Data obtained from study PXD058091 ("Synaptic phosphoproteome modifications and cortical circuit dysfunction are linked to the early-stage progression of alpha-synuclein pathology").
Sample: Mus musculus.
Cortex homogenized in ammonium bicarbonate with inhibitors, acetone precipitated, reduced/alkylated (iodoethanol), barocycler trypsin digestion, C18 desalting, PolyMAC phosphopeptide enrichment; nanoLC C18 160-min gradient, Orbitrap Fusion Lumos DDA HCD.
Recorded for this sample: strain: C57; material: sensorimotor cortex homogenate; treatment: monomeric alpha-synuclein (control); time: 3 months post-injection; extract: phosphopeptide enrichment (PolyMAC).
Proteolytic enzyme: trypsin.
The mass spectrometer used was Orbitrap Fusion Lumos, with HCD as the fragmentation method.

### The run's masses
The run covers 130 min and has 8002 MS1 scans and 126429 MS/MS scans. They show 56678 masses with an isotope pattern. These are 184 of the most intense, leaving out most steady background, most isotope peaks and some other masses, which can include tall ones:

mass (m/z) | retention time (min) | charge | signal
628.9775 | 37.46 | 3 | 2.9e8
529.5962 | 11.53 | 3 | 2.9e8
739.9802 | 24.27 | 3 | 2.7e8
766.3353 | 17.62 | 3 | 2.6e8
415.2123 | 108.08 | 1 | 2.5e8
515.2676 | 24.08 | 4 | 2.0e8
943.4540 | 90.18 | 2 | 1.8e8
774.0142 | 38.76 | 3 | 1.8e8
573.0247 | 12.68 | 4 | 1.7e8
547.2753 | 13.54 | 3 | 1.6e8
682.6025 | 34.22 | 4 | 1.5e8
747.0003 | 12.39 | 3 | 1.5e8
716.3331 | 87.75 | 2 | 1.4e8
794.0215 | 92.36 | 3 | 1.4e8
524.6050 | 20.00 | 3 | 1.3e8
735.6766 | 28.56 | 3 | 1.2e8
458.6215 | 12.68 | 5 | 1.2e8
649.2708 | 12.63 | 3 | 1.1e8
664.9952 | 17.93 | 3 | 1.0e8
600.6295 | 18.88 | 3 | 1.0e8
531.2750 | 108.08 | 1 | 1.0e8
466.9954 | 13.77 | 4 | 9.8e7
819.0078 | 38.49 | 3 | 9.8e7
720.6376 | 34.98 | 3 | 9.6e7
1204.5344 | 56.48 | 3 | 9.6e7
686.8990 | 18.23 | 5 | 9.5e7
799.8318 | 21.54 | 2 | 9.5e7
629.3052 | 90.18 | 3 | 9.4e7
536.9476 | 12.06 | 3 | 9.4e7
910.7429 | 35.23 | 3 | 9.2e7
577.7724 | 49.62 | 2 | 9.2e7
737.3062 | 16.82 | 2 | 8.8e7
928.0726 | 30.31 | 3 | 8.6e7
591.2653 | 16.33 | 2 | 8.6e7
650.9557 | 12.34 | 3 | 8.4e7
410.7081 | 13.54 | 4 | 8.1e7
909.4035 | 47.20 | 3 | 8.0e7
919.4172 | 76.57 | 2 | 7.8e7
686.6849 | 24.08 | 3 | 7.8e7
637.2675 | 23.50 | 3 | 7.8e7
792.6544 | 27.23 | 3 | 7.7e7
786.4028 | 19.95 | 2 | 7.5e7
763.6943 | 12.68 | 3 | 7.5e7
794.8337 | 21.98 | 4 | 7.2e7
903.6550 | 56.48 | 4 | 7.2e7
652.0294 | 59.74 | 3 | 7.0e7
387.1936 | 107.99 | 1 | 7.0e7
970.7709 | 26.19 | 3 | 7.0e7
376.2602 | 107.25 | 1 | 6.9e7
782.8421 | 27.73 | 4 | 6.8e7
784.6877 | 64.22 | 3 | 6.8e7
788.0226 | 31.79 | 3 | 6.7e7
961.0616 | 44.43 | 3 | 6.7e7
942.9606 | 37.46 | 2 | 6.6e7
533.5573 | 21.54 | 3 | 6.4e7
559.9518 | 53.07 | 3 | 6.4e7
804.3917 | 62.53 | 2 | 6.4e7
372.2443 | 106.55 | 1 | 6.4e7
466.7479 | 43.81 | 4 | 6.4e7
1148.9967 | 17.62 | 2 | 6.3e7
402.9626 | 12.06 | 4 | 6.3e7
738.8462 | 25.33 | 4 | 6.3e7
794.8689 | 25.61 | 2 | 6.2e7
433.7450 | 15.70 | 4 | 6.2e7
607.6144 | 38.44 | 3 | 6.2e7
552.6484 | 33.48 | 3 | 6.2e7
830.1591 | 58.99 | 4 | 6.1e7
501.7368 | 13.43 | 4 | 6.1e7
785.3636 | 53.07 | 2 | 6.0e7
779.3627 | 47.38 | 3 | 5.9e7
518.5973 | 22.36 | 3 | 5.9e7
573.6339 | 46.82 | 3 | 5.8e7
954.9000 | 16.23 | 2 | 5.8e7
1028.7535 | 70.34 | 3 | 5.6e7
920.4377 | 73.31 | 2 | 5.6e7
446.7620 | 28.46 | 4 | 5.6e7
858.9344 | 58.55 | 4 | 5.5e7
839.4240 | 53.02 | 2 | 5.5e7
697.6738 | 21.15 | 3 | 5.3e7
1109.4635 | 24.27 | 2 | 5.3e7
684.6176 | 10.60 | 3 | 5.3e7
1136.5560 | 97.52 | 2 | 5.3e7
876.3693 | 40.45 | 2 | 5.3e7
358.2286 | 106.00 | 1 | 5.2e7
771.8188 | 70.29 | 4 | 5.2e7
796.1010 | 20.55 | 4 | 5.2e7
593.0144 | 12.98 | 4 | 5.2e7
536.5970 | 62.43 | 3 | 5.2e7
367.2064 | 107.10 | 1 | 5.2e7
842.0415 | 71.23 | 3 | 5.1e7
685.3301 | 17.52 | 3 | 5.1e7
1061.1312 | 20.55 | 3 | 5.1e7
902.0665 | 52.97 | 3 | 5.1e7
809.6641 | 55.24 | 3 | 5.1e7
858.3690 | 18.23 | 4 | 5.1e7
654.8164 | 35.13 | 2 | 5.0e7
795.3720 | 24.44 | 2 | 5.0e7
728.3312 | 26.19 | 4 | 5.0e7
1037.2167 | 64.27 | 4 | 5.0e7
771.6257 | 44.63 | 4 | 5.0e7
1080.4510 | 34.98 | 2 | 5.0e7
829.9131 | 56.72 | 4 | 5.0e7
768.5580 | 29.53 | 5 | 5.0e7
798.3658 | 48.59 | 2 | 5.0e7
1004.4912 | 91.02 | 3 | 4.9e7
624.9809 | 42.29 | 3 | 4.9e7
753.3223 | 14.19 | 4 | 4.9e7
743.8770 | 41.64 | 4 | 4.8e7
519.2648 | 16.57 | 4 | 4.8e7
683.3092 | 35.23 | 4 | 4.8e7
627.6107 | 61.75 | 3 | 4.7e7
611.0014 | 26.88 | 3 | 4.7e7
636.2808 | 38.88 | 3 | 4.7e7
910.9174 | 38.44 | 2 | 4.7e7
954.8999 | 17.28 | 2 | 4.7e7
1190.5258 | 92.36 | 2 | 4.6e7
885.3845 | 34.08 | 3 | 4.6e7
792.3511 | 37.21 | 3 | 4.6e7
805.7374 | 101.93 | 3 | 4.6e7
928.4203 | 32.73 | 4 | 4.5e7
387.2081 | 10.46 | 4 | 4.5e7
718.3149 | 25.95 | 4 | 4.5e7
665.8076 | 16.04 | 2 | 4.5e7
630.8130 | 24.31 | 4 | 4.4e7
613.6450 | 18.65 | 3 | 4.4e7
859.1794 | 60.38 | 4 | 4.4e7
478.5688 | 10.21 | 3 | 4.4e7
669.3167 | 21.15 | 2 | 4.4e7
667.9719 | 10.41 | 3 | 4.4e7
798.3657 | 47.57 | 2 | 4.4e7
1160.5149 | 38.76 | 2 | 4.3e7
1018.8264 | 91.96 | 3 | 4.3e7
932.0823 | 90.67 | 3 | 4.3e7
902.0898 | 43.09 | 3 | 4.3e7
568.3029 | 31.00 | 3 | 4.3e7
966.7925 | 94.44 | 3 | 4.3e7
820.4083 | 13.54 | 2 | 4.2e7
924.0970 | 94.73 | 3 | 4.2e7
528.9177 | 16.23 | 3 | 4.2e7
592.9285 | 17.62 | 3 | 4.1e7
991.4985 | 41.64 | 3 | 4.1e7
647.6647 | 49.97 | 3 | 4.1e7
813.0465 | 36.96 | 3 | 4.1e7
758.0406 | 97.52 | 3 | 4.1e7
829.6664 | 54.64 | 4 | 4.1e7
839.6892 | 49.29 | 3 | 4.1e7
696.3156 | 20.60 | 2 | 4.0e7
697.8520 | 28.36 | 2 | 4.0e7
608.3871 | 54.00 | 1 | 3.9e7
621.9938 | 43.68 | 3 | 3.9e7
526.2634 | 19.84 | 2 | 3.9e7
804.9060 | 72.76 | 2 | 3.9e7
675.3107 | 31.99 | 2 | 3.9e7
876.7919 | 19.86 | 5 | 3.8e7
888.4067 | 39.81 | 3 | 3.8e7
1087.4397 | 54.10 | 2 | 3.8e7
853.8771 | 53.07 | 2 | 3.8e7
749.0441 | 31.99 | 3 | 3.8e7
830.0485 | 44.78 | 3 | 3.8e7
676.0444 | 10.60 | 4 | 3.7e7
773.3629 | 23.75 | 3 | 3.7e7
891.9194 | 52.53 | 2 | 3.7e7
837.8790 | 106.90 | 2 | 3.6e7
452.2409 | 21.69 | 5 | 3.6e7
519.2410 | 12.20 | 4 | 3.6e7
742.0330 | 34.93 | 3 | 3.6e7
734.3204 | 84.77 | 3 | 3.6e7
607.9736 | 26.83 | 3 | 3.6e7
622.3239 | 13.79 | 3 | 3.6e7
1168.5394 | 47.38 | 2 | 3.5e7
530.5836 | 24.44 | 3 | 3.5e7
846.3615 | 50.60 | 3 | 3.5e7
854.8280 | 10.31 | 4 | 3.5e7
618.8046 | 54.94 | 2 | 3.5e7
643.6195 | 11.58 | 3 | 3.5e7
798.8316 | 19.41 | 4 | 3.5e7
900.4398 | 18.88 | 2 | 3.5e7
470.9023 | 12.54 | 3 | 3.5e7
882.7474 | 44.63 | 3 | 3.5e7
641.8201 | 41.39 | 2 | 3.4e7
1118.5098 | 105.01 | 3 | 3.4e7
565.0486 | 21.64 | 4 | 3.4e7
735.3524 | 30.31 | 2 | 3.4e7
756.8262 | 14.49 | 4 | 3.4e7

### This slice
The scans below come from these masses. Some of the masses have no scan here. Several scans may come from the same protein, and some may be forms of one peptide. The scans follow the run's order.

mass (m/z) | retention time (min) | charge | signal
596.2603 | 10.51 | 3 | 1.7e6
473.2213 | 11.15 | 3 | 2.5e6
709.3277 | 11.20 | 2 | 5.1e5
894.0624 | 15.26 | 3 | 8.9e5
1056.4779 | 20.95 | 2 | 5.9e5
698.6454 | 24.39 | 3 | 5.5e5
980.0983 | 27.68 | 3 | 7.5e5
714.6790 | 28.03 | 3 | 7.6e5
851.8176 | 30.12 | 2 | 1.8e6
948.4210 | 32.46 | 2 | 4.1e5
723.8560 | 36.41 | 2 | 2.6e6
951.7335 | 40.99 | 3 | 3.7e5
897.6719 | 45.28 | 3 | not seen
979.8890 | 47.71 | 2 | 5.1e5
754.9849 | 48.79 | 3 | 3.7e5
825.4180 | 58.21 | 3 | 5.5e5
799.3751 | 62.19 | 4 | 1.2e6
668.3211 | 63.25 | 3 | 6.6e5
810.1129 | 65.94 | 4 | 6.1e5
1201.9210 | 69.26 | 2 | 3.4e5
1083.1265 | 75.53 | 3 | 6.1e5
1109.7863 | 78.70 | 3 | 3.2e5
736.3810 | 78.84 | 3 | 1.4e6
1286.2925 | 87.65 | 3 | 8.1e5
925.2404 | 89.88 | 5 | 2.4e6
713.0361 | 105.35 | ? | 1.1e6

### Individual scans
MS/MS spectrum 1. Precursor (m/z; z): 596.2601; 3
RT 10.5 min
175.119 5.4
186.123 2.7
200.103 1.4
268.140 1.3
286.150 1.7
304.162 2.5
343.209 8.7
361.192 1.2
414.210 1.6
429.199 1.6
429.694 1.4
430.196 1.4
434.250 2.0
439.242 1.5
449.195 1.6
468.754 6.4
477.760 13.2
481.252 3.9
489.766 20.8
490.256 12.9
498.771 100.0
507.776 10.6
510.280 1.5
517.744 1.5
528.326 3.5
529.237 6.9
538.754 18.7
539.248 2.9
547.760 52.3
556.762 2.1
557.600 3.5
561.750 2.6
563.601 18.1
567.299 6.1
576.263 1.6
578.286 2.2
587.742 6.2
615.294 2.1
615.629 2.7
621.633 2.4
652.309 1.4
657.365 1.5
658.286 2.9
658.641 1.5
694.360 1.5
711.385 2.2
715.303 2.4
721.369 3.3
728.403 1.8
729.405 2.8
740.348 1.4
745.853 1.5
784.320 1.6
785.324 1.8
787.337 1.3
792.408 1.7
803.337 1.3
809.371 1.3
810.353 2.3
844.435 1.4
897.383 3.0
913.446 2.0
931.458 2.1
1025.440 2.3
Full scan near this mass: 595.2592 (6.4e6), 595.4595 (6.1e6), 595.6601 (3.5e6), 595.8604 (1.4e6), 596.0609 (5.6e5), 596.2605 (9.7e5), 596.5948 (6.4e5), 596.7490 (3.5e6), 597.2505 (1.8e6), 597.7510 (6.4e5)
Assignments: 175.119 is y1+ +R, 304.162 is y2+ +E, 787.337 is y17++, 439.242 is b5+, 510.280 is b6+ +A, 567.299 is b7+ +G, 721.369 is b9+ +PG, 361.192 is b9++, 792.408 is b10+ +A, 286.150 is y2-H2O+, 810.353 is y8-H3PO4+, 897.383 is y9-H3PO4+, 449.195 is y9-H3PO4++, 1025.440 is y11-H3PO4+, 561.750 is y12-H3PO4++, 563.601 is p-H3PO4+++
Peptide call: RGPGAAGPGASGS[Phospho]GHGEER (0.60); else RGPGAAGPGAS[Phospho]GSGHGEER (0.30)
Source protein: Alpha-2A adrenergic receptor (Adra2a, Q01338)

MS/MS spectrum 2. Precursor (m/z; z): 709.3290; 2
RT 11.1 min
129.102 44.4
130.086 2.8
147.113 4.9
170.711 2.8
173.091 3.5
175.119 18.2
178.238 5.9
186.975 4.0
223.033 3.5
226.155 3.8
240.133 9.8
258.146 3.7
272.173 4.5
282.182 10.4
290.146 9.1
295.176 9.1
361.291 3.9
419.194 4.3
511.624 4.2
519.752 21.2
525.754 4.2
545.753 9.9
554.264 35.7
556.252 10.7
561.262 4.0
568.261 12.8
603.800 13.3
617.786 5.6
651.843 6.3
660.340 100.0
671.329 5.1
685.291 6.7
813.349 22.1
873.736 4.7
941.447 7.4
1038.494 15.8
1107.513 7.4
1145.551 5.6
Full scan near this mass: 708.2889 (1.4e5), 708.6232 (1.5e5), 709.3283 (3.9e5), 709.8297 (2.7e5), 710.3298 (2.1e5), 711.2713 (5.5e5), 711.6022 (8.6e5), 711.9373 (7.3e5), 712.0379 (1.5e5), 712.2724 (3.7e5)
Assignments: 175.119 is y1+ +R, 290.146 is y2+ +D, 419.194 is y3+ +E, 556.252 is y4+ +H, 685.291 is y5+ +E, 813.349 is y6+ +Q, 941.447 is y7+ +K, 1038.494 is y8+ +P, 519.752 is y8++, 1107.513 is y9-H3PO4+, 554.264 is y9-H3PO4++, 603.800 is y10-H3PO4++, 282.182 is b3-H3PO4+, 1145.551 is b10-H3PO4+, 660.340 is p-H3PO4++, 226.155 is int(PK)
Peptide call: IVS[Phospho]PKQEHEDR (0.99)
Source protein: BTB/POZ domain-containing protein KCTD8 (Kctd8, Q50H33)

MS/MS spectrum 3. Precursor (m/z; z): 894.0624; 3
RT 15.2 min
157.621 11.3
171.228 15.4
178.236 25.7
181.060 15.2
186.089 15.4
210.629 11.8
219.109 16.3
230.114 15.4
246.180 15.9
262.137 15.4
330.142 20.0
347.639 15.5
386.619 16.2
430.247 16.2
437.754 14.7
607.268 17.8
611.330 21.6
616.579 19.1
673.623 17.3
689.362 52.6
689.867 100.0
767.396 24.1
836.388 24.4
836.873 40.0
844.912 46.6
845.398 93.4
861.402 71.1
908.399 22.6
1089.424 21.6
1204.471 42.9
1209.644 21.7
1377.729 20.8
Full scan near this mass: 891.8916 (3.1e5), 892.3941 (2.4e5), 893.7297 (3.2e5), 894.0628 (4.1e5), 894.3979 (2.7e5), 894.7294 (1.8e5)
Assignments: 246.180 is y2+ +VK, 330.142 is b4+, 1089.424 is b11+, 1204.471 is b12+ +D, 767.396 is y8-H3PO4+, 1209.644 is y12-H3PO4+, 1377.729 is y14-H3PO4+, 689.362 is y14-H3PO4++, 230.114 is int(AAS), 611.330 is int(PAASQR), 689.867 is y14-H3PO4++ isotope
Peptide call: SGGQDKGSQEDDPAASQRPPS[Phospho]NSGVK at M+1 (0.30); else SGGQDKGSQEDDPAASQRPPSNS[Phospho]GVK at M+1 (0.25); else SGGQDKGSQEDDPAAS[Phospho]QRPPSNSGVK at M+1 (0.05)
Source protein: Transcription factor 20 (Tcf20, Q9EPQ8), if the peptide is right

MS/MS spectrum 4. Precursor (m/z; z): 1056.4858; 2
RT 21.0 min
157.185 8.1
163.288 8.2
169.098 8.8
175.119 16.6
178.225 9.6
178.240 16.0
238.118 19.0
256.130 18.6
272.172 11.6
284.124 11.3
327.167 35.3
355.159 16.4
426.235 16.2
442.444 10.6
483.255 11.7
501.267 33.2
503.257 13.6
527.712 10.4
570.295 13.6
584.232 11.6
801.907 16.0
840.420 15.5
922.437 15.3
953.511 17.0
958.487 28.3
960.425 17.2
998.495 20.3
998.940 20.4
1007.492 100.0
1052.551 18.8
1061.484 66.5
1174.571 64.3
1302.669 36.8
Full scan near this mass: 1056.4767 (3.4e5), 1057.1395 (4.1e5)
Assignments: 175.119 is y1+ +R, 503.257 is y4+ +EAQ, 1061.484 is y9+, 1174.571 is y10+ +I, 1302.669 is y11+ +K, 801.907 is y14++ +GDK, 922.437 is y17-H3PO4++, 584.232 is b7-H3PO4+, 840.420 is b9-H3PO4+, 953.511 is b10-H3PO4+, 1007.492 is p-H3PO4++
Peptide call: GIS[Phospho]GN[Deamidated]GDKKITAEQEEAQR (0.90)
Source protein: a variant or close relative of Sodium/calcium exchanger 2 (Slc8a2, Q8K596)

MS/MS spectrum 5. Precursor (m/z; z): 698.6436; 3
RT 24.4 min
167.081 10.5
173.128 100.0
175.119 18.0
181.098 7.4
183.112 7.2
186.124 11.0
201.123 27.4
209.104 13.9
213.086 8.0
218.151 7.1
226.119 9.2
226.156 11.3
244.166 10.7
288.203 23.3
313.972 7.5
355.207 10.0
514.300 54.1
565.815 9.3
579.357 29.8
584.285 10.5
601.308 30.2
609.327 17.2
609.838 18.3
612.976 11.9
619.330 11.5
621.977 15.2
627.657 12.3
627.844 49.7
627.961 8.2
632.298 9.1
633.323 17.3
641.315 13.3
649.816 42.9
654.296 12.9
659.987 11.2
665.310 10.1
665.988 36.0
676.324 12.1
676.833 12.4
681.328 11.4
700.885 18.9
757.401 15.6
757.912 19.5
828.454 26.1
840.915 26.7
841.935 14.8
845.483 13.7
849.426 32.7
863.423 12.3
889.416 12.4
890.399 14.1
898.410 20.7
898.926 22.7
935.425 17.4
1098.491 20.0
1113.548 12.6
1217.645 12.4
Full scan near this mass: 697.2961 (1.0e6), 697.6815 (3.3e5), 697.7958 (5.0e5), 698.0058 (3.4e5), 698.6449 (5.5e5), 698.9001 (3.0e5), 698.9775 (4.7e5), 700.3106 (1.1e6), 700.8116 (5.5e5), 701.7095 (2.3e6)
Assignments: 175.119 is y1+ +R, 288.203 is y2+ +L, 514.300 is y4+ +PE, 828.454 is y7+ +EGK, 565.815 is y10++ +SSK, 1217.645 is y11+ +S, 609.327 is y11++, 201.123 is b2+ +TV, 757.401 is y14-H3PO4++, 898.410 is y16-H3PO4++, 183.112 is b2-H2O+, 173.128 is a2+, 665.988 is p-H3PO4+++
Peptide call: TVS[Phospho]DNS[Phospho]LSSSKEGKPELR (0.85)
Source protein: Formin-binding protein 1 (Fnbp1, Q80TY0)

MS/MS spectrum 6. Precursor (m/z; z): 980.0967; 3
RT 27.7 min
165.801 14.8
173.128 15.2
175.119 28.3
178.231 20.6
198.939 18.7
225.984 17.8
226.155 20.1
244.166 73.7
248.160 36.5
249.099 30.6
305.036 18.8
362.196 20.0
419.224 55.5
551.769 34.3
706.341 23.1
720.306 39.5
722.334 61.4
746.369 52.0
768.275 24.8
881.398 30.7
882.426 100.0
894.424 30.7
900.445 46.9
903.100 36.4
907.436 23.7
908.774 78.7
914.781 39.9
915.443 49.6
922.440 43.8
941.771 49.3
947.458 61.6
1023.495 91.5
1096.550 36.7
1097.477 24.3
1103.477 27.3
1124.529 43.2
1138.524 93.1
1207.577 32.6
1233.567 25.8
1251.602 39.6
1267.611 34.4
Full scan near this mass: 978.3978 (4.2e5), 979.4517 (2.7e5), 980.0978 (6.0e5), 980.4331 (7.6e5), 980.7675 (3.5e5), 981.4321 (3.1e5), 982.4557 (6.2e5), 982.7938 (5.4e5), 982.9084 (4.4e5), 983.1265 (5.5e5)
Assignments: 248.160 is y2+ +TK, 419.224 is y4+ +GN, 722.334 is y7+ +SSE, 922.440 is y9+ +SL, 1023.495 is y10+ +T, 1138.524 is y11+ +D, 746.369 is y15++, 720.306 is b7-H2O+, 173.128 is a2+
Peptide call: LSTS[Phospho]PATRDEAAS[Phospho]PGAKDTSLSSEGNTK (0.35); else LS[Phospho]TS[Phospho]PATRDEAASPGAKDTSLSSEGNTK (0.15); else LST[Phospho]S[Phospho]PATRDEAASPGAKDTSLSSEGNTK (0.10); else LS[Phospho]TSPATRDEAAS[Phospho]PGAKDTSLSSEGNTK (0.10)
Source protein: Transcription factor 20 (Tcf20, Q9EPQ8), if the peptide is right

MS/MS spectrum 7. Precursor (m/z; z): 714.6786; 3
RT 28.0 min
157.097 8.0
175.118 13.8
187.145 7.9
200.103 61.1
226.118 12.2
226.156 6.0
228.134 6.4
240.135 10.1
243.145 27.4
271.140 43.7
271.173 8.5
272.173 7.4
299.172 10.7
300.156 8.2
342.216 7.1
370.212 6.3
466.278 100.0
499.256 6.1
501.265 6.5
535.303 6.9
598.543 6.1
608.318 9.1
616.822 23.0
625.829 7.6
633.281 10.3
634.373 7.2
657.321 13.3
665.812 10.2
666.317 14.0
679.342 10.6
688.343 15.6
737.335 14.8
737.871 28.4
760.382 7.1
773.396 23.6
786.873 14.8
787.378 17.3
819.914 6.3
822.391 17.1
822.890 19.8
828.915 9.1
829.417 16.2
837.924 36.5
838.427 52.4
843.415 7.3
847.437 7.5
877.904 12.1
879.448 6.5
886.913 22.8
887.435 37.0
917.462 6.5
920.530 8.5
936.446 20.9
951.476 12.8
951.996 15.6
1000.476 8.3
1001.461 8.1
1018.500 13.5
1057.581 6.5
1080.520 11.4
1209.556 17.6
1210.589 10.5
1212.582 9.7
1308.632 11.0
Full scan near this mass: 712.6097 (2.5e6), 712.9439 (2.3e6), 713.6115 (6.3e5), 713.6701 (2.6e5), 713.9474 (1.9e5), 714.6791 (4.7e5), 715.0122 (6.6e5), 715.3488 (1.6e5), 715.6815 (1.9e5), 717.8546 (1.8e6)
Assignments: 175.118 is y1+ +R, 272.173 is y2+ +P, 466.278 is y4+ +PP, 633.281 is y5+ +S[Phospho], 917.462 is y8+ +GKV, 1018.500 is y9+ +T, 1212.582 is y11+ +GH, 657.321 is y12++ +T, 737.335 is y13++ +C[Carbamidomethyl], 786.873 is y14++ +V, 822.391 is y15++ +A, 886.913 is y16++ +E, 936.446 is y17++ +V, 1000.476 is y19++ +GA, 200.103 is b3+ +AAG, 271.140 is b4+ +A, 370.212 is b5+ +V, 499.256 is b6+ +E, 535.303 is y5-H3PO4+, 634.373 is y6-H3PO4+, 843.415 is y7-NH3+, 920.530 is y9-H3PO4+, 1057.581 is y10-H3PO4+, 688.343 is y13-H3PO4++, 773.396 is y15-H3PO4++, 837.924 is y16-H3PO4++, 877.904 is y16-H2O++, 951.476 is y19-H3PO4++, 838.427 is b18-H3PO4++, 243.145 is a4+, 342.216 is a5+, 228.134 is int(GAV), 299.172 is int(AGAV), 300.156 is int(AVE), 787.378 is y14++ isotope, 822.890 is y15++ isotope
Peptide call: AAGAVEAVC[Carbamidomethyl]TGHTGKVS[Phospho]PPPR (0.99)
Source protein: Serine/threonine-protein phosphatase 6 regulatory subunit 2 (Ppp6r2, Q8R3Q2)

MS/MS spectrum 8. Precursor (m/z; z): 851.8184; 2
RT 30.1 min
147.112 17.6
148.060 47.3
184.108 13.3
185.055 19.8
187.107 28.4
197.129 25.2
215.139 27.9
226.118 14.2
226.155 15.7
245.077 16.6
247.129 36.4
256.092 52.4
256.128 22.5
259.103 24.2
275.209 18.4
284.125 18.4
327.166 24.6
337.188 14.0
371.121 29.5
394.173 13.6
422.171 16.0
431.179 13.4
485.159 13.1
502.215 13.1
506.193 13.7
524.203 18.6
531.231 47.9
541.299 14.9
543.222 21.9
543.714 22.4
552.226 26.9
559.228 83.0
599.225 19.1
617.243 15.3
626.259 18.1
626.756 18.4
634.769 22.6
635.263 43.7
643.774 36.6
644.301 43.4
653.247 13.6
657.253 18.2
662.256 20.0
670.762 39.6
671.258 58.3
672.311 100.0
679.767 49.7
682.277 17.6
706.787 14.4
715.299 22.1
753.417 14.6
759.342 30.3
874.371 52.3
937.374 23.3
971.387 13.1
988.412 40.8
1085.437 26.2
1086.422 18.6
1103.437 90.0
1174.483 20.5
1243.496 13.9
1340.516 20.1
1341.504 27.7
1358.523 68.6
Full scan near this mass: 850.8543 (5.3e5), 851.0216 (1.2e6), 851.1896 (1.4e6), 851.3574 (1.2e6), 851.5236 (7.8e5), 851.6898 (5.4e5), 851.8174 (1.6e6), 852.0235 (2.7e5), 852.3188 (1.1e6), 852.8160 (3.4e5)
Assignments: 148.060 is y1+ +E, 247.129 is y2+ +V, 259.103 is b3+ +GSN, 422.171 is b4+ +Y, 559.228 is b5+ +H, 672.311 is b6+ +L, 759.342 is b7+ +S, 874.371 is b8+ +D, 988.412 is b9+ +N, 1103.437 is b10+ +D, 552.226 is b10++, 1174.483 is b11+ +A, 431.179 is y4-H3PO4+, 502.215 is y5-H3PO4+, 617.243 is y6-H3PO4+, 971.387 is b9-NH3+, 1085.437 is b10-H2O+, 1086.422 is b10-NH3+, 543.222 is b10-H2O++, 543.714 is b10-NH3++, 1243.496 is b12-H3PO4+, 1358.523 is b13-H3PO4+, 679.767 is b13-H3PO4++, 394.173 is a4+, 531.231 is a5+
Peptide call: GSNYHLSDNDAS[Phospho]DVE (0.99)
Source protein: Proton myo-inositol cotransporter (Slc2a13, Q3UHK1)

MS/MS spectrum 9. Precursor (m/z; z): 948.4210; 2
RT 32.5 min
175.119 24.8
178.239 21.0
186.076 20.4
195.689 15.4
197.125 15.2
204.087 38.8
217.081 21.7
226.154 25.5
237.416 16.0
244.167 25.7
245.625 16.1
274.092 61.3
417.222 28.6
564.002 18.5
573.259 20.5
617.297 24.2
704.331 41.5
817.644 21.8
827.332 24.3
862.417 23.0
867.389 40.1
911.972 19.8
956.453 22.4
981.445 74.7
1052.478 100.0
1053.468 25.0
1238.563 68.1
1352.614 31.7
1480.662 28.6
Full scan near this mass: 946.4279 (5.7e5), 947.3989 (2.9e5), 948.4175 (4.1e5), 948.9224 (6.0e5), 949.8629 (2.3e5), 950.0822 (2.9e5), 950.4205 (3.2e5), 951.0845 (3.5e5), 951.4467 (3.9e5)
Assignments: 175.119 is y1+ +R, 417.222 is y3+ +QN, 617.297 is y5+ +AE, 704.331 is y6+ +S, 867.389 is y7+ +Y, 981.445 is y8+ +N, 1052.478 is y9+ +A, 1238.563 is y10+ +W, 1352.614 is y11+ +N, 1480.662 is y12+ +Q, 827.332 is b7-NH3+, 217.081 is int(SE)
Peptide call: QASEQNWANYSAEQNR (0.99)
Source protein: Gap junction alpha-1 protein (Gja1, P23242)

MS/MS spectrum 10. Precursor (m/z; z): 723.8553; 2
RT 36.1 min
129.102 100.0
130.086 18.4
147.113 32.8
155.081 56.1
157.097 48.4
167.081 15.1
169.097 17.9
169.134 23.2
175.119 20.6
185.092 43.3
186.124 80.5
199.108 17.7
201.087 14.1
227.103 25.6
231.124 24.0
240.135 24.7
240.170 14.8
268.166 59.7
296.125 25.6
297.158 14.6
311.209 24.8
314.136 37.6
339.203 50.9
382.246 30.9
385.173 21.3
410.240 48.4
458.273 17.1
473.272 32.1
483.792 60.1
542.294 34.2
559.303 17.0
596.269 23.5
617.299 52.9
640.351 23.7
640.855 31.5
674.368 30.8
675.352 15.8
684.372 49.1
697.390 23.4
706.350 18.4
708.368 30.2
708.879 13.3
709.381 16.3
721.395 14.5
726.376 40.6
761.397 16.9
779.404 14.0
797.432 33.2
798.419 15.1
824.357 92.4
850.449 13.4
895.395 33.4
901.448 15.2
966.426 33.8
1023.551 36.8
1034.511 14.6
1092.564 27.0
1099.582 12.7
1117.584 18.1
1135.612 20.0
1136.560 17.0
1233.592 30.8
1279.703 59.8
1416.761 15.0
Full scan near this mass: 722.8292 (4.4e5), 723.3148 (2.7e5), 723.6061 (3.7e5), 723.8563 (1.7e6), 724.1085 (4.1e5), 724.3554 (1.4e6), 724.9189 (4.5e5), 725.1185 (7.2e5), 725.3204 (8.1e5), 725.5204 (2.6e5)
Assignments: 147.113 is y1+ +K, 473.272 is y4+ +PTQ, 824.357 is y7+ +PSS[Phospho], 895.395 is y8+ +A, 966.426 is y9+ +A, 1233.592 is y12+ +PGL, 617.299 is y12++, 129.102 is y1-H2O+, 130.086 is y1-NH3+, 542.294 is y5-H3PO4+, 726.376 is y7-H3PO4+, 1135.612 is y12-H3PO4+, 186.124 is a2+, 240.135 is int(AAP), 268.166 is int(PGL), 339.203 is int(PGLA), 410.240 is int(PGLAA)
Peptide call: NVPGLAAPSS[Phospho]PTQK (0.95)
Source protein: Serine/threonine-protein phosphatase 6 regulatory subunit 2 (Ppp6r2, Q8R3Q2)

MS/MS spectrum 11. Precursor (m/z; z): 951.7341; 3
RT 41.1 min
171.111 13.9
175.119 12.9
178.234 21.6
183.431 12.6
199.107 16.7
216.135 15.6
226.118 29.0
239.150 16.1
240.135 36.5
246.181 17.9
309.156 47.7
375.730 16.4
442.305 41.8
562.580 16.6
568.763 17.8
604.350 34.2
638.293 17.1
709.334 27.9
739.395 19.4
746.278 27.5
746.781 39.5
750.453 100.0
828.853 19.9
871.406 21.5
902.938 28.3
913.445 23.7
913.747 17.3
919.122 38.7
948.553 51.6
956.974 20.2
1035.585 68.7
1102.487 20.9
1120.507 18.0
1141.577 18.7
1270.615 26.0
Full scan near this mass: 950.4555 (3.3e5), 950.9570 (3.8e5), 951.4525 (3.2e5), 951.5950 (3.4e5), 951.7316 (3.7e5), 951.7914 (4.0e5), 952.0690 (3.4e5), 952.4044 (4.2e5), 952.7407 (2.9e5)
Assignments: 246.181 is y2+ +VK, 442.305 is y4+ +PV, 750.453 is y7+ +PPN, 375.730 is y7++, 948.553 is y9+ +PT, 1035.585 is y10+ +S, 239.150 is b2-H2O+, 240.135 is b2-NH3+, 309.156 is int(PPN), 604.350 is int(PPNPVV)
Peptide call: QKSNS[Phospho]QC[Carbamidomethyl]DS[Phospho]HDEEISPTPPNPVVK (0.20); else QKS[Phospho]NSQC[Carbamidomethyl]DS[Phospho]HDEEISPTPPNPVVK (0.15); else QKS[Phospho]NS[Phospho]QC[Carbamidomethyl]DSHDEEISPTPPNPVVK (0.15)
Source protein: cAMP-dependent protein kinase type I-beta regulatory subunit (Prkar1b, P12849), if the peptide is right

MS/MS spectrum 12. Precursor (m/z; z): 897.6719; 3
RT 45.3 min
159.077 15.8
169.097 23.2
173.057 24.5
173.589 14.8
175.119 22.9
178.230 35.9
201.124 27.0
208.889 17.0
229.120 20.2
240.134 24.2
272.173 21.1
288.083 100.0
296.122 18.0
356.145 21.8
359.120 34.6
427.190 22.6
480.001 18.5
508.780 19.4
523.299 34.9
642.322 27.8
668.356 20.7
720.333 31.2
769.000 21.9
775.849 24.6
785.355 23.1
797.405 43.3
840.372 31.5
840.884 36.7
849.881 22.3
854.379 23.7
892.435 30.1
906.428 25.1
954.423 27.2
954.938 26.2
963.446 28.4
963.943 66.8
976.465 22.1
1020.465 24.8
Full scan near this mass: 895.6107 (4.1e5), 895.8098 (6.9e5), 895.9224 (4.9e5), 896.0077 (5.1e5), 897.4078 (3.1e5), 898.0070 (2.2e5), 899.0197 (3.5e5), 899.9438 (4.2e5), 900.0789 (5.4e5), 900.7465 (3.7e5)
Assignments: 175.119 is y1+ +R, 272.173 is y2+ +P, 523.299 is y5+ +PPG, 508.780 is y9++, 173.057 is b2+ +DG, 288.083 is b3+ +D, 359.120 is b4+ +A
Peptide call: DGDALDLEES[Phospho]S[Phospho]S[Phospho]SEHAERPPGPR (0.25); else DGDALDLEES[Phospho]S[Phospho]SS[Phospho]EHAERPPGPR (0.25); else DGDALDLEES[Phospho]SS[Phospho]S[Phospho]EHAERPPGPR (0.20); else DGDALDLEESS[Phospho]S[Phospho]S[Phospho]EHAERPPGPR (0.15)
Source protein: Alpha-2A adrenergic receptor (Adra2a, Q01338)

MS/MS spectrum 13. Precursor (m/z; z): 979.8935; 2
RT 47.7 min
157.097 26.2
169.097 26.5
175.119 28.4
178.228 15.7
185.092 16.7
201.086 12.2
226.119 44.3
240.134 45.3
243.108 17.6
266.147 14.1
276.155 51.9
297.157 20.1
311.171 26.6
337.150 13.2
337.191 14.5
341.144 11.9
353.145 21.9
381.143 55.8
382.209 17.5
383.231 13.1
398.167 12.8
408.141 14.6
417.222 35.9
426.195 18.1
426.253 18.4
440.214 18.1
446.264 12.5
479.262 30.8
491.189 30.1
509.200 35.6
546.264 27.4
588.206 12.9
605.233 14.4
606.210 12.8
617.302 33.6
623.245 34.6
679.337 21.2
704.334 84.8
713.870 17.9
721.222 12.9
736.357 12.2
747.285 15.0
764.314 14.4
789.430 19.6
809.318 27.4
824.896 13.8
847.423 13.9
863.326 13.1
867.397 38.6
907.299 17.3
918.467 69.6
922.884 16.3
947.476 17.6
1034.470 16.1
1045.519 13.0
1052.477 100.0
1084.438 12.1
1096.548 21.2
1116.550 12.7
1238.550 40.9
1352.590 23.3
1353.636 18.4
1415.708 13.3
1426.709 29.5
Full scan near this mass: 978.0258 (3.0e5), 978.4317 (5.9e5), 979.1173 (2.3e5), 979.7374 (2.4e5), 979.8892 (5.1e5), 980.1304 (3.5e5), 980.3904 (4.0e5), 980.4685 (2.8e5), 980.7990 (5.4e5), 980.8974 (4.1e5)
Compared with scan 9, this peptide measures about 62.94 Da heavier. Shared peaks include scan 9's y1+, y3+, y5+, y6+, y7+, y9+, y10+ and y11+.
Assignments: 175.119 is y1+ +R, 417.222 is y3+ +QN, 546.264 is y4+ +E, 617.302 is y5+ +A, 704.334 is y6+ +S, 867.397 is y7+ +Y, 1052.477 is y9+ +AN, 1238.550 is y10+ +W, 1352.590 is y11+ +N, 721.222 is b6+, 907.299 is b7+ +W, 1034.470 is y9-H2O+, 381.143 is b4-H3PO4+, 509.200 is b5-H3PO4+, 623.245 is b6-H3PO4+, 809.318 is b7-H3PO4+
Peptide call: [Gln->pyro-Glu]-QAS[Phospho]EQNWANYSAEQNR (0.99)
Source protein: Gap junction alpha-1 protein (Gja1, P23242)

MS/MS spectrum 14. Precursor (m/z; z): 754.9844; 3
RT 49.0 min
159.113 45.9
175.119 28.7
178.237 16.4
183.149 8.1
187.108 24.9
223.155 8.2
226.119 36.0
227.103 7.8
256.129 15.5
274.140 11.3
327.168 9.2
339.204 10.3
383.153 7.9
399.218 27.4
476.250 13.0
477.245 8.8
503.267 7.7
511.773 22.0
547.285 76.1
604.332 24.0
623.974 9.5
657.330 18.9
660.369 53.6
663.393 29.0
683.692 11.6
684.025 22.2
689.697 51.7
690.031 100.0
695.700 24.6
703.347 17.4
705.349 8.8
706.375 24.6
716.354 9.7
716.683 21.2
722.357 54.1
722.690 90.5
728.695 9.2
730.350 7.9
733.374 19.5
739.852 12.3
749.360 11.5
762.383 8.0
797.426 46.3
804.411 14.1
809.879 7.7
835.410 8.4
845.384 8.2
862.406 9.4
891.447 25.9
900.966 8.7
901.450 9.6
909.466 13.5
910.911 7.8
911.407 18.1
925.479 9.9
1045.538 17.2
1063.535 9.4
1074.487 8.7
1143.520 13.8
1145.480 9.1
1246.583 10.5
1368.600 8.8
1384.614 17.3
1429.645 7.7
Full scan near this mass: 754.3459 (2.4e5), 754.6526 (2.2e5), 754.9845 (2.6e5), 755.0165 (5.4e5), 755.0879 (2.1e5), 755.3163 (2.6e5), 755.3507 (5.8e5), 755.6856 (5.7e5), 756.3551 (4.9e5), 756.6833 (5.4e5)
Assignments: 604.332 is y6+, 733.374 is y7+ +E, 804.411 is y8+ +A, 891.447 is y9+ +S, 1246.583 is y12+ +PEE, 187.108 is b2+ +SV, 274.140 is b3+ +S, 716.354 is y7-NH3+, 910.911 is y17-H3PO4++, 256.129 is b3-H2O+, 327.168 is b4-H2O+, 1145.480 is b11-H3PO4+, 159.113 is a2+
Peptide call: SVSAPQIS[Phospho]S[Phospho]PEESAEGADTIK (0.85)
Source protein: Protein FAM135B (Fam135b, Q9DAI6)

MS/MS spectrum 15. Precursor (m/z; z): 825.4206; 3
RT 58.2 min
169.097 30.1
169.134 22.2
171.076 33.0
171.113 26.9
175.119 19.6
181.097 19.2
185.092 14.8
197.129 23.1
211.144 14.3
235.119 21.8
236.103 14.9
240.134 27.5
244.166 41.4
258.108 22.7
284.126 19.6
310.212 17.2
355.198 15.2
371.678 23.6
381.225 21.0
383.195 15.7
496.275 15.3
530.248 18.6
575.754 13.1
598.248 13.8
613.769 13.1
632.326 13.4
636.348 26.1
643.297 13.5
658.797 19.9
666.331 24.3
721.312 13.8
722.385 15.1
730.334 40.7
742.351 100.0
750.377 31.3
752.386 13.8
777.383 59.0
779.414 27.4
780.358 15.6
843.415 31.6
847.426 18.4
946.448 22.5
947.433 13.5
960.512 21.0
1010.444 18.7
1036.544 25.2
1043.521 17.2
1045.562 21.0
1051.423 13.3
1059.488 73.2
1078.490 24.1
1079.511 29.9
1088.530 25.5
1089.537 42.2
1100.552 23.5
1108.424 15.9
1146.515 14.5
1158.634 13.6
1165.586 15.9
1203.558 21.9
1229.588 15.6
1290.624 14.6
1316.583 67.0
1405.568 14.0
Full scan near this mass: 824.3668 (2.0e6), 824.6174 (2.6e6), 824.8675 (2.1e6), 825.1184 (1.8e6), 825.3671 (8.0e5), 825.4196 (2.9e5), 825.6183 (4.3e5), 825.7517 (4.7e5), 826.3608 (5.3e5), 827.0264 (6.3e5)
Assignments: 175.119 is y1+ +R, 742.351 is y7+, 371.678 is y7++, 946.448 is y9+ +GF, 1059.488 is y10+ +P[Oxidation], 530.248 is y10++, 1146.515 is y11+ +S, 1203.558 is y12+ +G, 1316.583 is y13+ +P[Oxidation], 658.797 is y13++, 1045.562 is b12+, 1158.634 is b13+ +L, 258.108 is int(P[Oxidation]GS), 310.212 is int(VPL), 355.198 is int(AGLP[Oxidation])
Peptide call: VVPLP[Oxidation]GPP[Oxidation]GAAGLP[Oxidation]GSP[Oxidation]GFP[Oxidation]GPQGDR (0.30)
Source protein: Collagen alpha-1(IV) chain (Col4a1, P02463), if the peptide is right

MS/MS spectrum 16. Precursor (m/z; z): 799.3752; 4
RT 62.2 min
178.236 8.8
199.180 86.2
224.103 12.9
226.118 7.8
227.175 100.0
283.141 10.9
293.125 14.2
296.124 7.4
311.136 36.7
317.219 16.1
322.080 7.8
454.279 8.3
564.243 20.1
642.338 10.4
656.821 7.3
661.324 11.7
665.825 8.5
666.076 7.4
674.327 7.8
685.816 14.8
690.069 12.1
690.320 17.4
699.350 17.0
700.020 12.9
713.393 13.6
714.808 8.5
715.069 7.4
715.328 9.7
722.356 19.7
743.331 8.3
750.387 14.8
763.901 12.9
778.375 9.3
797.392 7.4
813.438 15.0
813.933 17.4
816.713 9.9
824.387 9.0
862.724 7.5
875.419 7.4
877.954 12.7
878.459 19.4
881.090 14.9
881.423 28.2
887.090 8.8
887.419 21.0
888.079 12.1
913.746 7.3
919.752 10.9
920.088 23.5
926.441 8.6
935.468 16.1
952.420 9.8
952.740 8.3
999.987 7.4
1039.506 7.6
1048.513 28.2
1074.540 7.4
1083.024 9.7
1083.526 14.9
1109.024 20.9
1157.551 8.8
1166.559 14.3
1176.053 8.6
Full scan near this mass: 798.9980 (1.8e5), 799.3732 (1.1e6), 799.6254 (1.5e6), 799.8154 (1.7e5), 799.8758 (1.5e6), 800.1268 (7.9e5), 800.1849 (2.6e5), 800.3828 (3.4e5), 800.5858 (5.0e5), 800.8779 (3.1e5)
Assignments: 317.219 is y3+ +GLK, 454.279 is y4+ +H, 713.393 is y7+ +TAS, 642.338 is y12++, 763.901 is y14++ +KD, 813.438 is y15++ +V, 877.954 is y16++ +E, 935.468 is y17++ +D, 999.987 is y18++ +E, 1048.513 is y19++ +P, 699.350 is y19+++, 952.420 is y26+++, 227.175 is b2+ +LL, 1039.506 is y19-H2O++, 1083.024 is y20-H3PO4++, 199.180 is a2+, 813.933 is y15++ isotope, 878.459 is y16++ isotope, 1083.526 is y20-H3PO4++ isotope
Peptide call: LLLPGSS[Phospho]PSS[Phospho]PEDEVKDREGEVTASHGLK (0.55); else LLLPGS[Phospho]SPSS[Phospho]PEDEVKDREGEVTASHGLK (0.15); else LLLPGSSPS[Phospho]S[Phospho]PEDEVKDREGEVTASHGLK (0.10)
Source protein: Protein furry homolog (Fry, E9Q8I9)

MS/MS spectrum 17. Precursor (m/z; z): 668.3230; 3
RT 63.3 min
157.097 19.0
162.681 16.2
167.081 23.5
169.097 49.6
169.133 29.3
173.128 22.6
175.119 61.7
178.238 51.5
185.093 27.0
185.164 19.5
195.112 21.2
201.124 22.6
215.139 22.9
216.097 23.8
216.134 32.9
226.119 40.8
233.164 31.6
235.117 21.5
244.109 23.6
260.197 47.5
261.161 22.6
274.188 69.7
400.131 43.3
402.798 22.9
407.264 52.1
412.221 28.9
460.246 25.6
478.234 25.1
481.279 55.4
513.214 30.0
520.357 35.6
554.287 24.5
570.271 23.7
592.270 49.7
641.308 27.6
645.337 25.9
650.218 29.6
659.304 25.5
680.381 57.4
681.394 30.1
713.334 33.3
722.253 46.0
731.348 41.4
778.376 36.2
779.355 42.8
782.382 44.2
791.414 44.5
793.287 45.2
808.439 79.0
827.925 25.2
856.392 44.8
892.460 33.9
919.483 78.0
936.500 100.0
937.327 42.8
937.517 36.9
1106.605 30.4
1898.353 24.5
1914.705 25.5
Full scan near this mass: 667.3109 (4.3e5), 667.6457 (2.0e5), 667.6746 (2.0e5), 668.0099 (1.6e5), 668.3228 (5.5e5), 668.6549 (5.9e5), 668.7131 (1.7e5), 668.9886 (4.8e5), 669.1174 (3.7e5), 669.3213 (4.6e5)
Assignments: 260.197 is y2+ +LK, 407.264 is y3+ +F, 680.381 is y5+ +C[Carbamidomethyl]L, 808.439 is y6+ +Q, 936.500 is y7+ +Q, 1106.605 is y9+ +GI, 791.414 is y6-NH3+, 722.253 is b6-NH3+, 793.287 is b7-NH3+, 856.392 is b9-H3PO4+, 216.097 is int(ASG)
Peptide call: QRSS[Phospho]EAASGIQQC[Carbamidomethyl]LFLK (0.50); else QRS[Phospho]SEAASGIQQC[Carbamidomethyl]LFLK (0.45)
Source protein: E3 ubiquitin-protein ligase TRIM32 (Trim32, Q8CH72)

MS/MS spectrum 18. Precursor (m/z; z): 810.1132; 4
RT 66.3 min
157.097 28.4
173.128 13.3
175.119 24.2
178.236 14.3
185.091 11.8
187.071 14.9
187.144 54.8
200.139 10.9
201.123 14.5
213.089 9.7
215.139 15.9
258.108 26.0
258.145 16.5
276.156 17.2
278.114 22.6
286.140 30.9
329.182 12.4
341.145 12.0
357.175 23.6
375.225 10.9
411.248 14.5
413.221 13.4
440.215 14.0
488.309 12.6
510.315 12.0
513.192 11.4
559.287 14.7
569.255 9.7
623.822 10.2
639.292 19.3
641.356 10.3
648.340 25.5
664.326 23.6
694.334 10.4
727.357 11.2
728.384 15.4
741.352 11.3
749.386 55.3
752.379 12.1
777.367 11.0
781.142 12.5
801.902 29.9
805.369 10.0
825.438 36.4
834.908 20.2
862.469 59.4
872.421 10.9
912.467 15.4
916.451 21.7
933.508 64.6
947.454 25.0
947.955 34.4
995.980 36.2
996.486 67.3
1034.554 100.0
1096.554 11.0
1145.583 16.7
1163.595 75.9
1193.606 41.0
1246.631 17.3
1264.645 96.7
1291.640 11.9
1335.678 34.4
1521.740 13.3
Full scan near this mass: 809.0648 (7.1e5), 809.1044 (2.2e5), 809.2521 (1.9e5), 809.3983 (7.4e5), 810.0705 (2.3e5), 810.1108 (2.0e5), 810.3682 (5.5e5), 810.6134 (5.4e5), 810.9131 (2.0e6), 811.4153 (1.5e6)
Assignments: 175.119 is y1+ +R, 411.248 is y3+ +VH, 510.315 is y4+ +V, 641.356 is y5+ +M, 728.384 is y6+ +S, 825.438 is y7+ +P, 413.221 is y7++, 912.467 is y8+ +S, 1096.554 is y10+ +PS, 1193.606 is y11+ +P, 215.139 is b2+ +TL, 916.451 is y17-H3PO4++, 187.144 is a2+
Peptide call: TLYNVEEEDNTPSTHFS[Phospho]PPSSPSMVVHR (0.55); else TLYNVEEEDNTPS[Phospho]THFSPPSSPSMVVHR (0.20); else TLYNVEEEDNTPST[Phospho]HFSPPSSPSMVVHR (0.10); else TLYNVEEEDNT[Phospho]PSTHFSPPSSPSMVVHR (0.05)
Source protein: Metabotropic glutamate receptor 1 (Grm1, P97772)
Probably mixed in: VGEATETALTC[Carbamidomethyl]LVEK (2+, m/z 810.91): 157.097 is b2+, 276.156 is y2+, 286.140 is b3+, 357.175 is b4+, 375.225 is y3+, 488.309 is y4+, 648.340 is y5+, 749.386 is y6+, 862.469 is y7+, 933.508 is y8+, 1034.554 is y9+, 1163.595 is y10+, 1264.645 is y11+, 1335.678 is y12+, 1521.740 is y14+

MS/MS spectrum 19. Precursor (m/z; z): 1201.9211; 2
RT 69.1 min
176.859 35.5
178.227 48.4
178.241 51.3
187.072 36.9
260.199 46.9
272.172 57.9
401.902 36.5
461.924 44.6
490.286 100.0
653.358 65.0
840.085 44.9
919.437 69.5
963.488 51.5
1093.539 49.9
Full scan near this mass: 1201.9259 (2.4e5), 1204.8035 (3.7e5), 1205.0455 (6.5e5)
Assignments: 260.199 is y2+ +IK, 490.286 is y4+ +TE, 653.358 is y5+ +Y, 963.488 is y7+ +FY
Peptide call: VGES[Phospho]DC[Carbamidomethyl]S[Phospho]DGEEDFYYTEIK (0.60)
Source protein: Zinc finger protein 704 (Znf704, Q9ERQ3), if the peptide is right

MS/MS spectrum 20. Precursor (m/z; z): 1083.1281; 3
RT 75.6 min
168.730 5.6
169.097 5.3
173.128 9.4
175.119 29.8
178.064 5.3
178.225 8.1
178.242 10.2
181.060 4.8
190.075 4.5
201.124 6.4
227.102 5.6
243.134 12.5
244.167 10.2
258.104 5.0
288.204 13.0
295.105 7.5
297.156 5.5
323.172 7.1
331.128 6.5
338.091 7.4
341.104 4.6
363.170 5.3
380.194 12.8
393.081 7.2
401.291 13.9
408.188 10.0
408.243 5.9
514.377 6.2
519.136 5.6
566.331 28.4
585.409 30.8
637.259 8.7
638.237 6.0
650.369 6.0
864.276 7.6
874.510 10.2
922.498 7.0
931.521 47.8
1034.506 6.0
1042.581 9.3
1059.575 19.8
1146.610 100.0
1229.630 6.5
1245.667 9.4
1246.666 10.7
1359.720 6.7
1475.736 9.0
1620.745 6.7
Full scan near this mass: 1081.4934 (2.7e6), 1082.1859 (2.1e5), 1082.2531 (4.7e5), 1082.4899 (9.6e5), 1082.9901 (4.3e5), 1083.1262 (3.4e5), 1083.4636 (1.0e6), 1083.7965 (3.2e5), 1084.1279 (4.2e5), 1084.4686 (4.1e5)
Assignments: 175.119 is y1+ +R, 288.204 is y2+ +L, 401.291 is y3+ +L, 514.377 is y4+ +L, 585.409 is y5+ +A, 874.510 is y8+ +SSD, 931.521 is y9+ +G, 1059.575 is y10+ +Q, 1146.610 is y11+ +S, 1245.667 is y12+ +V, 1359.720 is y13+ +N, 393.081 is b3-NH3+, 864.276 is b7-NH3+, 243.134 is int(LE), 1246.666 is y12+ isotope
Peptide call: QNS[Phospho]LNDEC[Carbamidomethyl]C[Carbamidomethyl]QSDLEDNVSQGSSDALLLR (0.90)
Source protein: BTB/POZ domain-containing protein KCTD8 (Kctd8, Q50H33)

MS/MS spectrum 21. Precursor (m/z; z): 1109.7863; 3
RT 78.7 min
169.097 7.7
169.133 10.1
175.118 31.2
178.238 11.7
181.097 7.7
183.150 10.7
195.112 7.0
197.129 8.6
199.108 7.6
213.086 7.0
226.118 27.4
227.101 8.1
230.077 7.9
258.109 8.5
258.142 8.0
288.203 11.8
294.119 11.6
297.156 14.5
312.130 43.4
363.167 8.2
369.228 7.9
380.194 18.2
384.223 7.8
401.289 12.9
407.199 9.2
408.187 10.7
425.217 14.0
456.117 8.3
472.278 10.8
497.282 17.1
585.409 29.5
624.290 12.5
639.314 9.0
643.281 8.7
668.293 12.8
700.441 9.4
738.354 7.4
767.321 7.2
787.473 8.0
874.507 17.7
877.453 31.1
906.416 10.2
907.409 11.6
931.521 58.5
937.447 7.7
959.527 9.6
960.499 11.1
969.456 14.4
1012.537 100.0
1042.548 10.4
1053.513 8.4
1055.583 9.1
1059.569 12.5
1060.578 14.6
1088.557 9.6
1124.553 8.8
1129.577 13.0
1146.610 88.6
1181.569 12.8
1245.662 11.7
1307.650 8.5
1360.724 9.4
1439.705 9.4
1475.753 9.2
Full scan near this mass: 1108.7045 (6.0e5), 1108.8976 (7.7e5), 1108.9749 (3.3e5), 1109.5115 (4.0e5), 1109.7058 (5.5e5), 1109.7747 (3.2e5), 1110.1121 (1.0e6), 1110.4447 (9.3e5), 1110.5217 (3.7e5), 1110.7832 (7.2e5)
Against scan 20, the neutral mass is about 79.97 Da heavier. The peaks in common include that scan's y2+, y3+, y5+, y8+, y9+, y10+, y11+ and y12+.
Assignments: 175.118 is y1+ +R, 288.203 is y2+ +L, 401.289 is y3+ +L, 585.409 is y5+ +AL, 700.441 is y6+ +D, 787.473 is y7+ +S, 874.507 is y8+ +S, 931.521 is y9+ +G, 1059.569 is y10+ +Q, 1146.610 is y11+ +S, 1245.662 is y12+ +V, 1042.548 is y10-NH3+, 1129.577 is y11-NH3+, 312.130 is b3-H3PO4+, 425.217 is b4-H3PO4+, 1060.578 is y10+ isotope
Peptide call: QNS[Phospho]LNDEC[Carbamidomethyl]C[Carbamidomethyl]QS[Phospho]DLEDNVSQGSSDALLLR (0.90)
Source protein: BTB/POZ domain-containing protein KCTD8 (Kctd8, Q50H33)

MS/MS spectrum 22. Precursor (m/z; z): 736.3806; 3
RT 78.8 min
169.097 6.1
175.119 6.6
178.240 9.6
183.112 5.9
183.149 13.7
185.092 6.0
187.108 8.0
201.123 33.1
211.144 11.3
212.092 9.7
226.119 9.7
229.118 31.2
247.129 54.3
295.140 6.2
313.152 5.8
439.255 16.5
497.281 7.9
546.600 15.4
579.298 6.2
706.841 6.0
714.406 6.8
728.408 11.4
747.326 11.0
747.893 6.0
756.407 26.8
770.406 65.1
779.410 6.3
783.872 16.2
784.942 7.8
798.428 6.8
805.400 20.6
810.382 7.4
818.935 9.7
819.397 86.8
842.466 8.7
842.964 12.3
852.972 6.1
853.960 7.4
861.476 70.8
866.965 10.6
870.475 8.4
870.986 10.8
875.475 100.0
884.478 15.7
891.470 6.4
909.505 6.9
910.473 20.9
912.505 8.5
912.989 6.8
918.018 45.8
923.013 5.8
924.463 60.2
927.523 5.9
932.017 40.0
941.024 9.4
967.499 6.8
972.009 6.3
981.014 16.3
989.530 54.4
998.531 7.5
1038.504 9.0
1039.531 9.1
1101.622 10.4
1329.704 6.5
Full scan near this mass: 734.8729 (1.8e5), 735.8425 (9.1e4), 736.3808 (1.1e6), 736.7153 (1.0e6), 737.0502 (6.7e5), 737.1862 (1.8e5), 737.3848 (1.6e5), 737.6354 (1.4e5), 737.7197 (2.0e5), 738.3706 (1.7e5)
Assignments: 247.129 is y2+ +DL, 226.119 is b3+ +GPA, 747.326 is b7+, 783.872 is b15++, 819.397 is b16++ +A, 924.463 is b18++ +PL, 981.014 is b19++ +L, 1038.504 is b20++ +D, 229.118 is y2-H2O+, 295.140 is b4-H3PO4+, 770.406 is b16-H3PO4++, 810.382 is b16-H2O++, 818.935 is b17-H3PO4++, 875.475 is b18-H3PO4++, 932.017 is b19-H3PO4++, 972.009 is b19-H2O++, 989.530 is b20-H3PO4++, 169.097 is int(PA), 183.149 is int(PL-CO), 211.144 is int(PL), 439.255 is int(PLLD)
Peptide call: GPAS[Phospho]PTRPAAPRPTEAPLLDL (0.70); else GPASPT[Phospho]RPAAPRPTEAPLLDL (0.20)
Source protein: Isoform 6 of Dynamin-1 (Dnm1, P39053-6)

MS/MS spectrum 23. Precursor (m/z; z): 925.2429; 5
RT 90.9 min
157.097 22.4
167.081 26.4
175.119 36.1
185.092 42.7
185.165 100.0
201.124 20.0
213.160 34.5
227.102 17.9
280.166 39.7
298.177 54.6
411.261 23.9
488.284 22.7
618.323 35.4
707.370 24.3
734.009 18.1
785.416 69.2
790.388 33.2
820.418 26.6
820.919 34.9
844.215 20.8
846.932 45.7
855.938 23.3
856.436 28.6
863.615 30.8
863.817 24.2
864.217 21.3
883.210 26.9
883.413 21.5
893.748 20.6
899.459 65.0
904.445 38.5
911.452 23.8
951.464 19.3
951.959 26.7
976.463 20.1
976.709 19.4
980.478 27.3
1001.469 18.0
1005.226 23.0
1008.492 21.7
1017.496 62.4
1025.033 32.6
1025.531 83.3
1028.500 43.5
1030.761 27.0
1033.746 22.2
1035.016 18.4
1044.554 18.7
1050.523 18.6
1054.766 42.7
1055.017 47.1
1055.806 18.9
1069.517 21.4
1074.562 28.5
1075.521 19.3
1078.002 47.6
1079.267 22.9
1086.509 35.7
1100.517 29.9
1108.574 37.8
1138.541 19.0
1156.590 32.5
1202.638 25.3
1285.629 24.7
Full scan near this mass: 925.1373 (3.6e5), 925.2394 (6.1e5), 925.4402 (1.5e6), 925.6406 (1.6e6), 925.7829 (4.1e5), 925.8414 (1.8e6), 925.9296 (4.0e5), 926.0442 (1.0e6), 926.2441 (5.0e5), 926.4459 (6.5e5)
Assignments: nothing assigned
Peptide call: no confident match

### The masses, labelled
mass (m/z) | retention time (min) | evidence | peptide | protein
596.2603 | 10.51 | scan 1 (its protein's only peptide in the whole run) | RGPGAAGPGASGS[Phospho]GHGEER (site uncertain) | Adra2a (rests on one peptide)
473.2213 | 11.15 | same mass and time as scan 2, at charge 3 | IVS[Phospho]PKQEHEDR | Kctd8
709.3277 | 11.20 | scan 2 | IVS[Phospho]PKQEHEDR | Kctd8
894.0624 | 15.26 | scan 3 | SGGQDKGSQEDDPAASQRPPS[Phospho]NSGVK at M+1 (only a guess) | Tcf20, if the peptide is right
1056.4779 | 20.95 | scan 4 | GIS[Phospho]GN[Deamidated]GDKKITAEQEEAQR | a variant or close relative of Slc8a2
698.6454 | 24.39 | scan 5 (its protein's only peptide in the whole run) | TVS[Phospho]DNS[Phospho]LSSSKEGKPELR | Fnbp1 (rests on one peptide)
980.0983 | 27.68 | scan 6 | LSTS[Phospho]PATRDEAAS[Phospho]PGAKDTSLSSEGNTK (only a guess) | Tcf20, if the peptide is right
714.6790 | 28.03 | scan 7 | AAGAVEAVC[Carbamidomethyl]TGHTGKVS[Phospho]PPPR | Ppp6r2
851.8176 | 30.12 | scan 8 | GSNYHLSDNDAS[Phospho]DVE | Slc2a13
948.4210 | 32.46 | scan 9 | QASEQNWANYSAEQNR | Gja1
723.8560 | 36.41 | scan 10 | NVPGLAAPSS[Phospho]PTQK | Ppp6r2
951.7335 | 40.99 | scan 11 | QKSNS[Phospho]QC[Carbamidomethyl]DS[Phospho]HDEEISPTPPNPVVK (only a guess) | Prkar1b, if the peptide is right
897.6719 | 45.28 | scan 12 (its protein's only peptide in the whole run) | DGDALDLEES[Phospho]S[Phospho]S[Phospho]SEHAERPPGPR (site uncertain) | Adra2a (rests on one peptide)
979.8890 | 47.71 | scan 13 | [Gln->pyro-Glu]-QAS[Phospho]EQNWANYSAEQNR | Gja1
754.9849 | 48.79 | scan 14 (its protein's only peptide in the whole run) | SVSAPQIS[Phospho]S[Phospho]PEESAEGADTIK | Fam135b (rests on one peptide)
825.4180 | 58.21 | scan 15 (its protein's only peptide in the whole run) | VVPLP[Oxidation]GPP[Oxidation]GAAGLP[Oxidation]GSP[Oxidation]GFP[Oxidation]GPQGDR (only a guess) | Col4a1, if the peptide is right (rests on one peptide)
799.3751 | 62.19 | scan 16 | LLLPGSS[Phospho]PSS[Phospho]PEDEVKDREGEVTASHGLK (site uncertain) | Fry
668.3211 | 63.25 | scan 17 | QRSS[Phospho]EAASGIQQC[Carbamidomethyl]LFLK (site uncertain) | Trim32
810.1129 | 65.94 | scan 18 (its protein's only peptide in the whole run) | TLYNVEEEDNTPSTHFS[Phospho]PPSSPSMVVHR (site uncertain) | Grm1 (rests on one peptide)
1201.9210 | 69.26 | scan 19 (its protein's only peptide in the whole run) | VGES[Phospho]DC[Carbamidomethyl]S[Phospho]DGEEDFYYTEIK (uncertain) | Znf704, if the peptide is right (rests on one peptide)
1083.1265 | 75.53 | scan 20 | QNS[Phospho]LNDEC[Carbamidomethyl]C[Carbamidomethyl]QSDLEDNVSQGSSDALLLR | Kctd8
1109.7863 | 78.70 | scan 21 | QNS[Phospho]LNDEC[Carbamidomethyl]C[Carbamidomethyl]QS[Phospho]DLEDNVSQGSSDALLLR | Kctd8
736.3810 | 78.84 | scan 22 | GPAS[Phospho]PTRPAAPRPTEAPLLDL (site uncertain) | Dnm1
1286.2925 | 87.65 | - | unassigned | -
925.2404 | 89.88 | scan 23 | unassigned | -
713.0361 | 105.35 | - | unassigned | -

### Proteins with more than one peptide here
- Scans 1 and 12: 2 peptides of Alpha-2A adrenergic receptor (Adra2a, Q01338). These scans cover residues 302-324 and 350-368 of its 465 residues.
- Scans 2, 20 and 21: 2 peptides of BTB/POZ domain-containing protein KCTD8 (Kctd8, Q50H33). These scans cover residues 153-180 and 329-339 of its 476 residues.
- Scans 7 and 10: 2 peptides of Serine/threonine-protein phosphatase 6 regulatory subunit 2 (Ppp6r2, Q8R3Q2). These scans cover residues 661-674 and 804-824 of its 923 residues.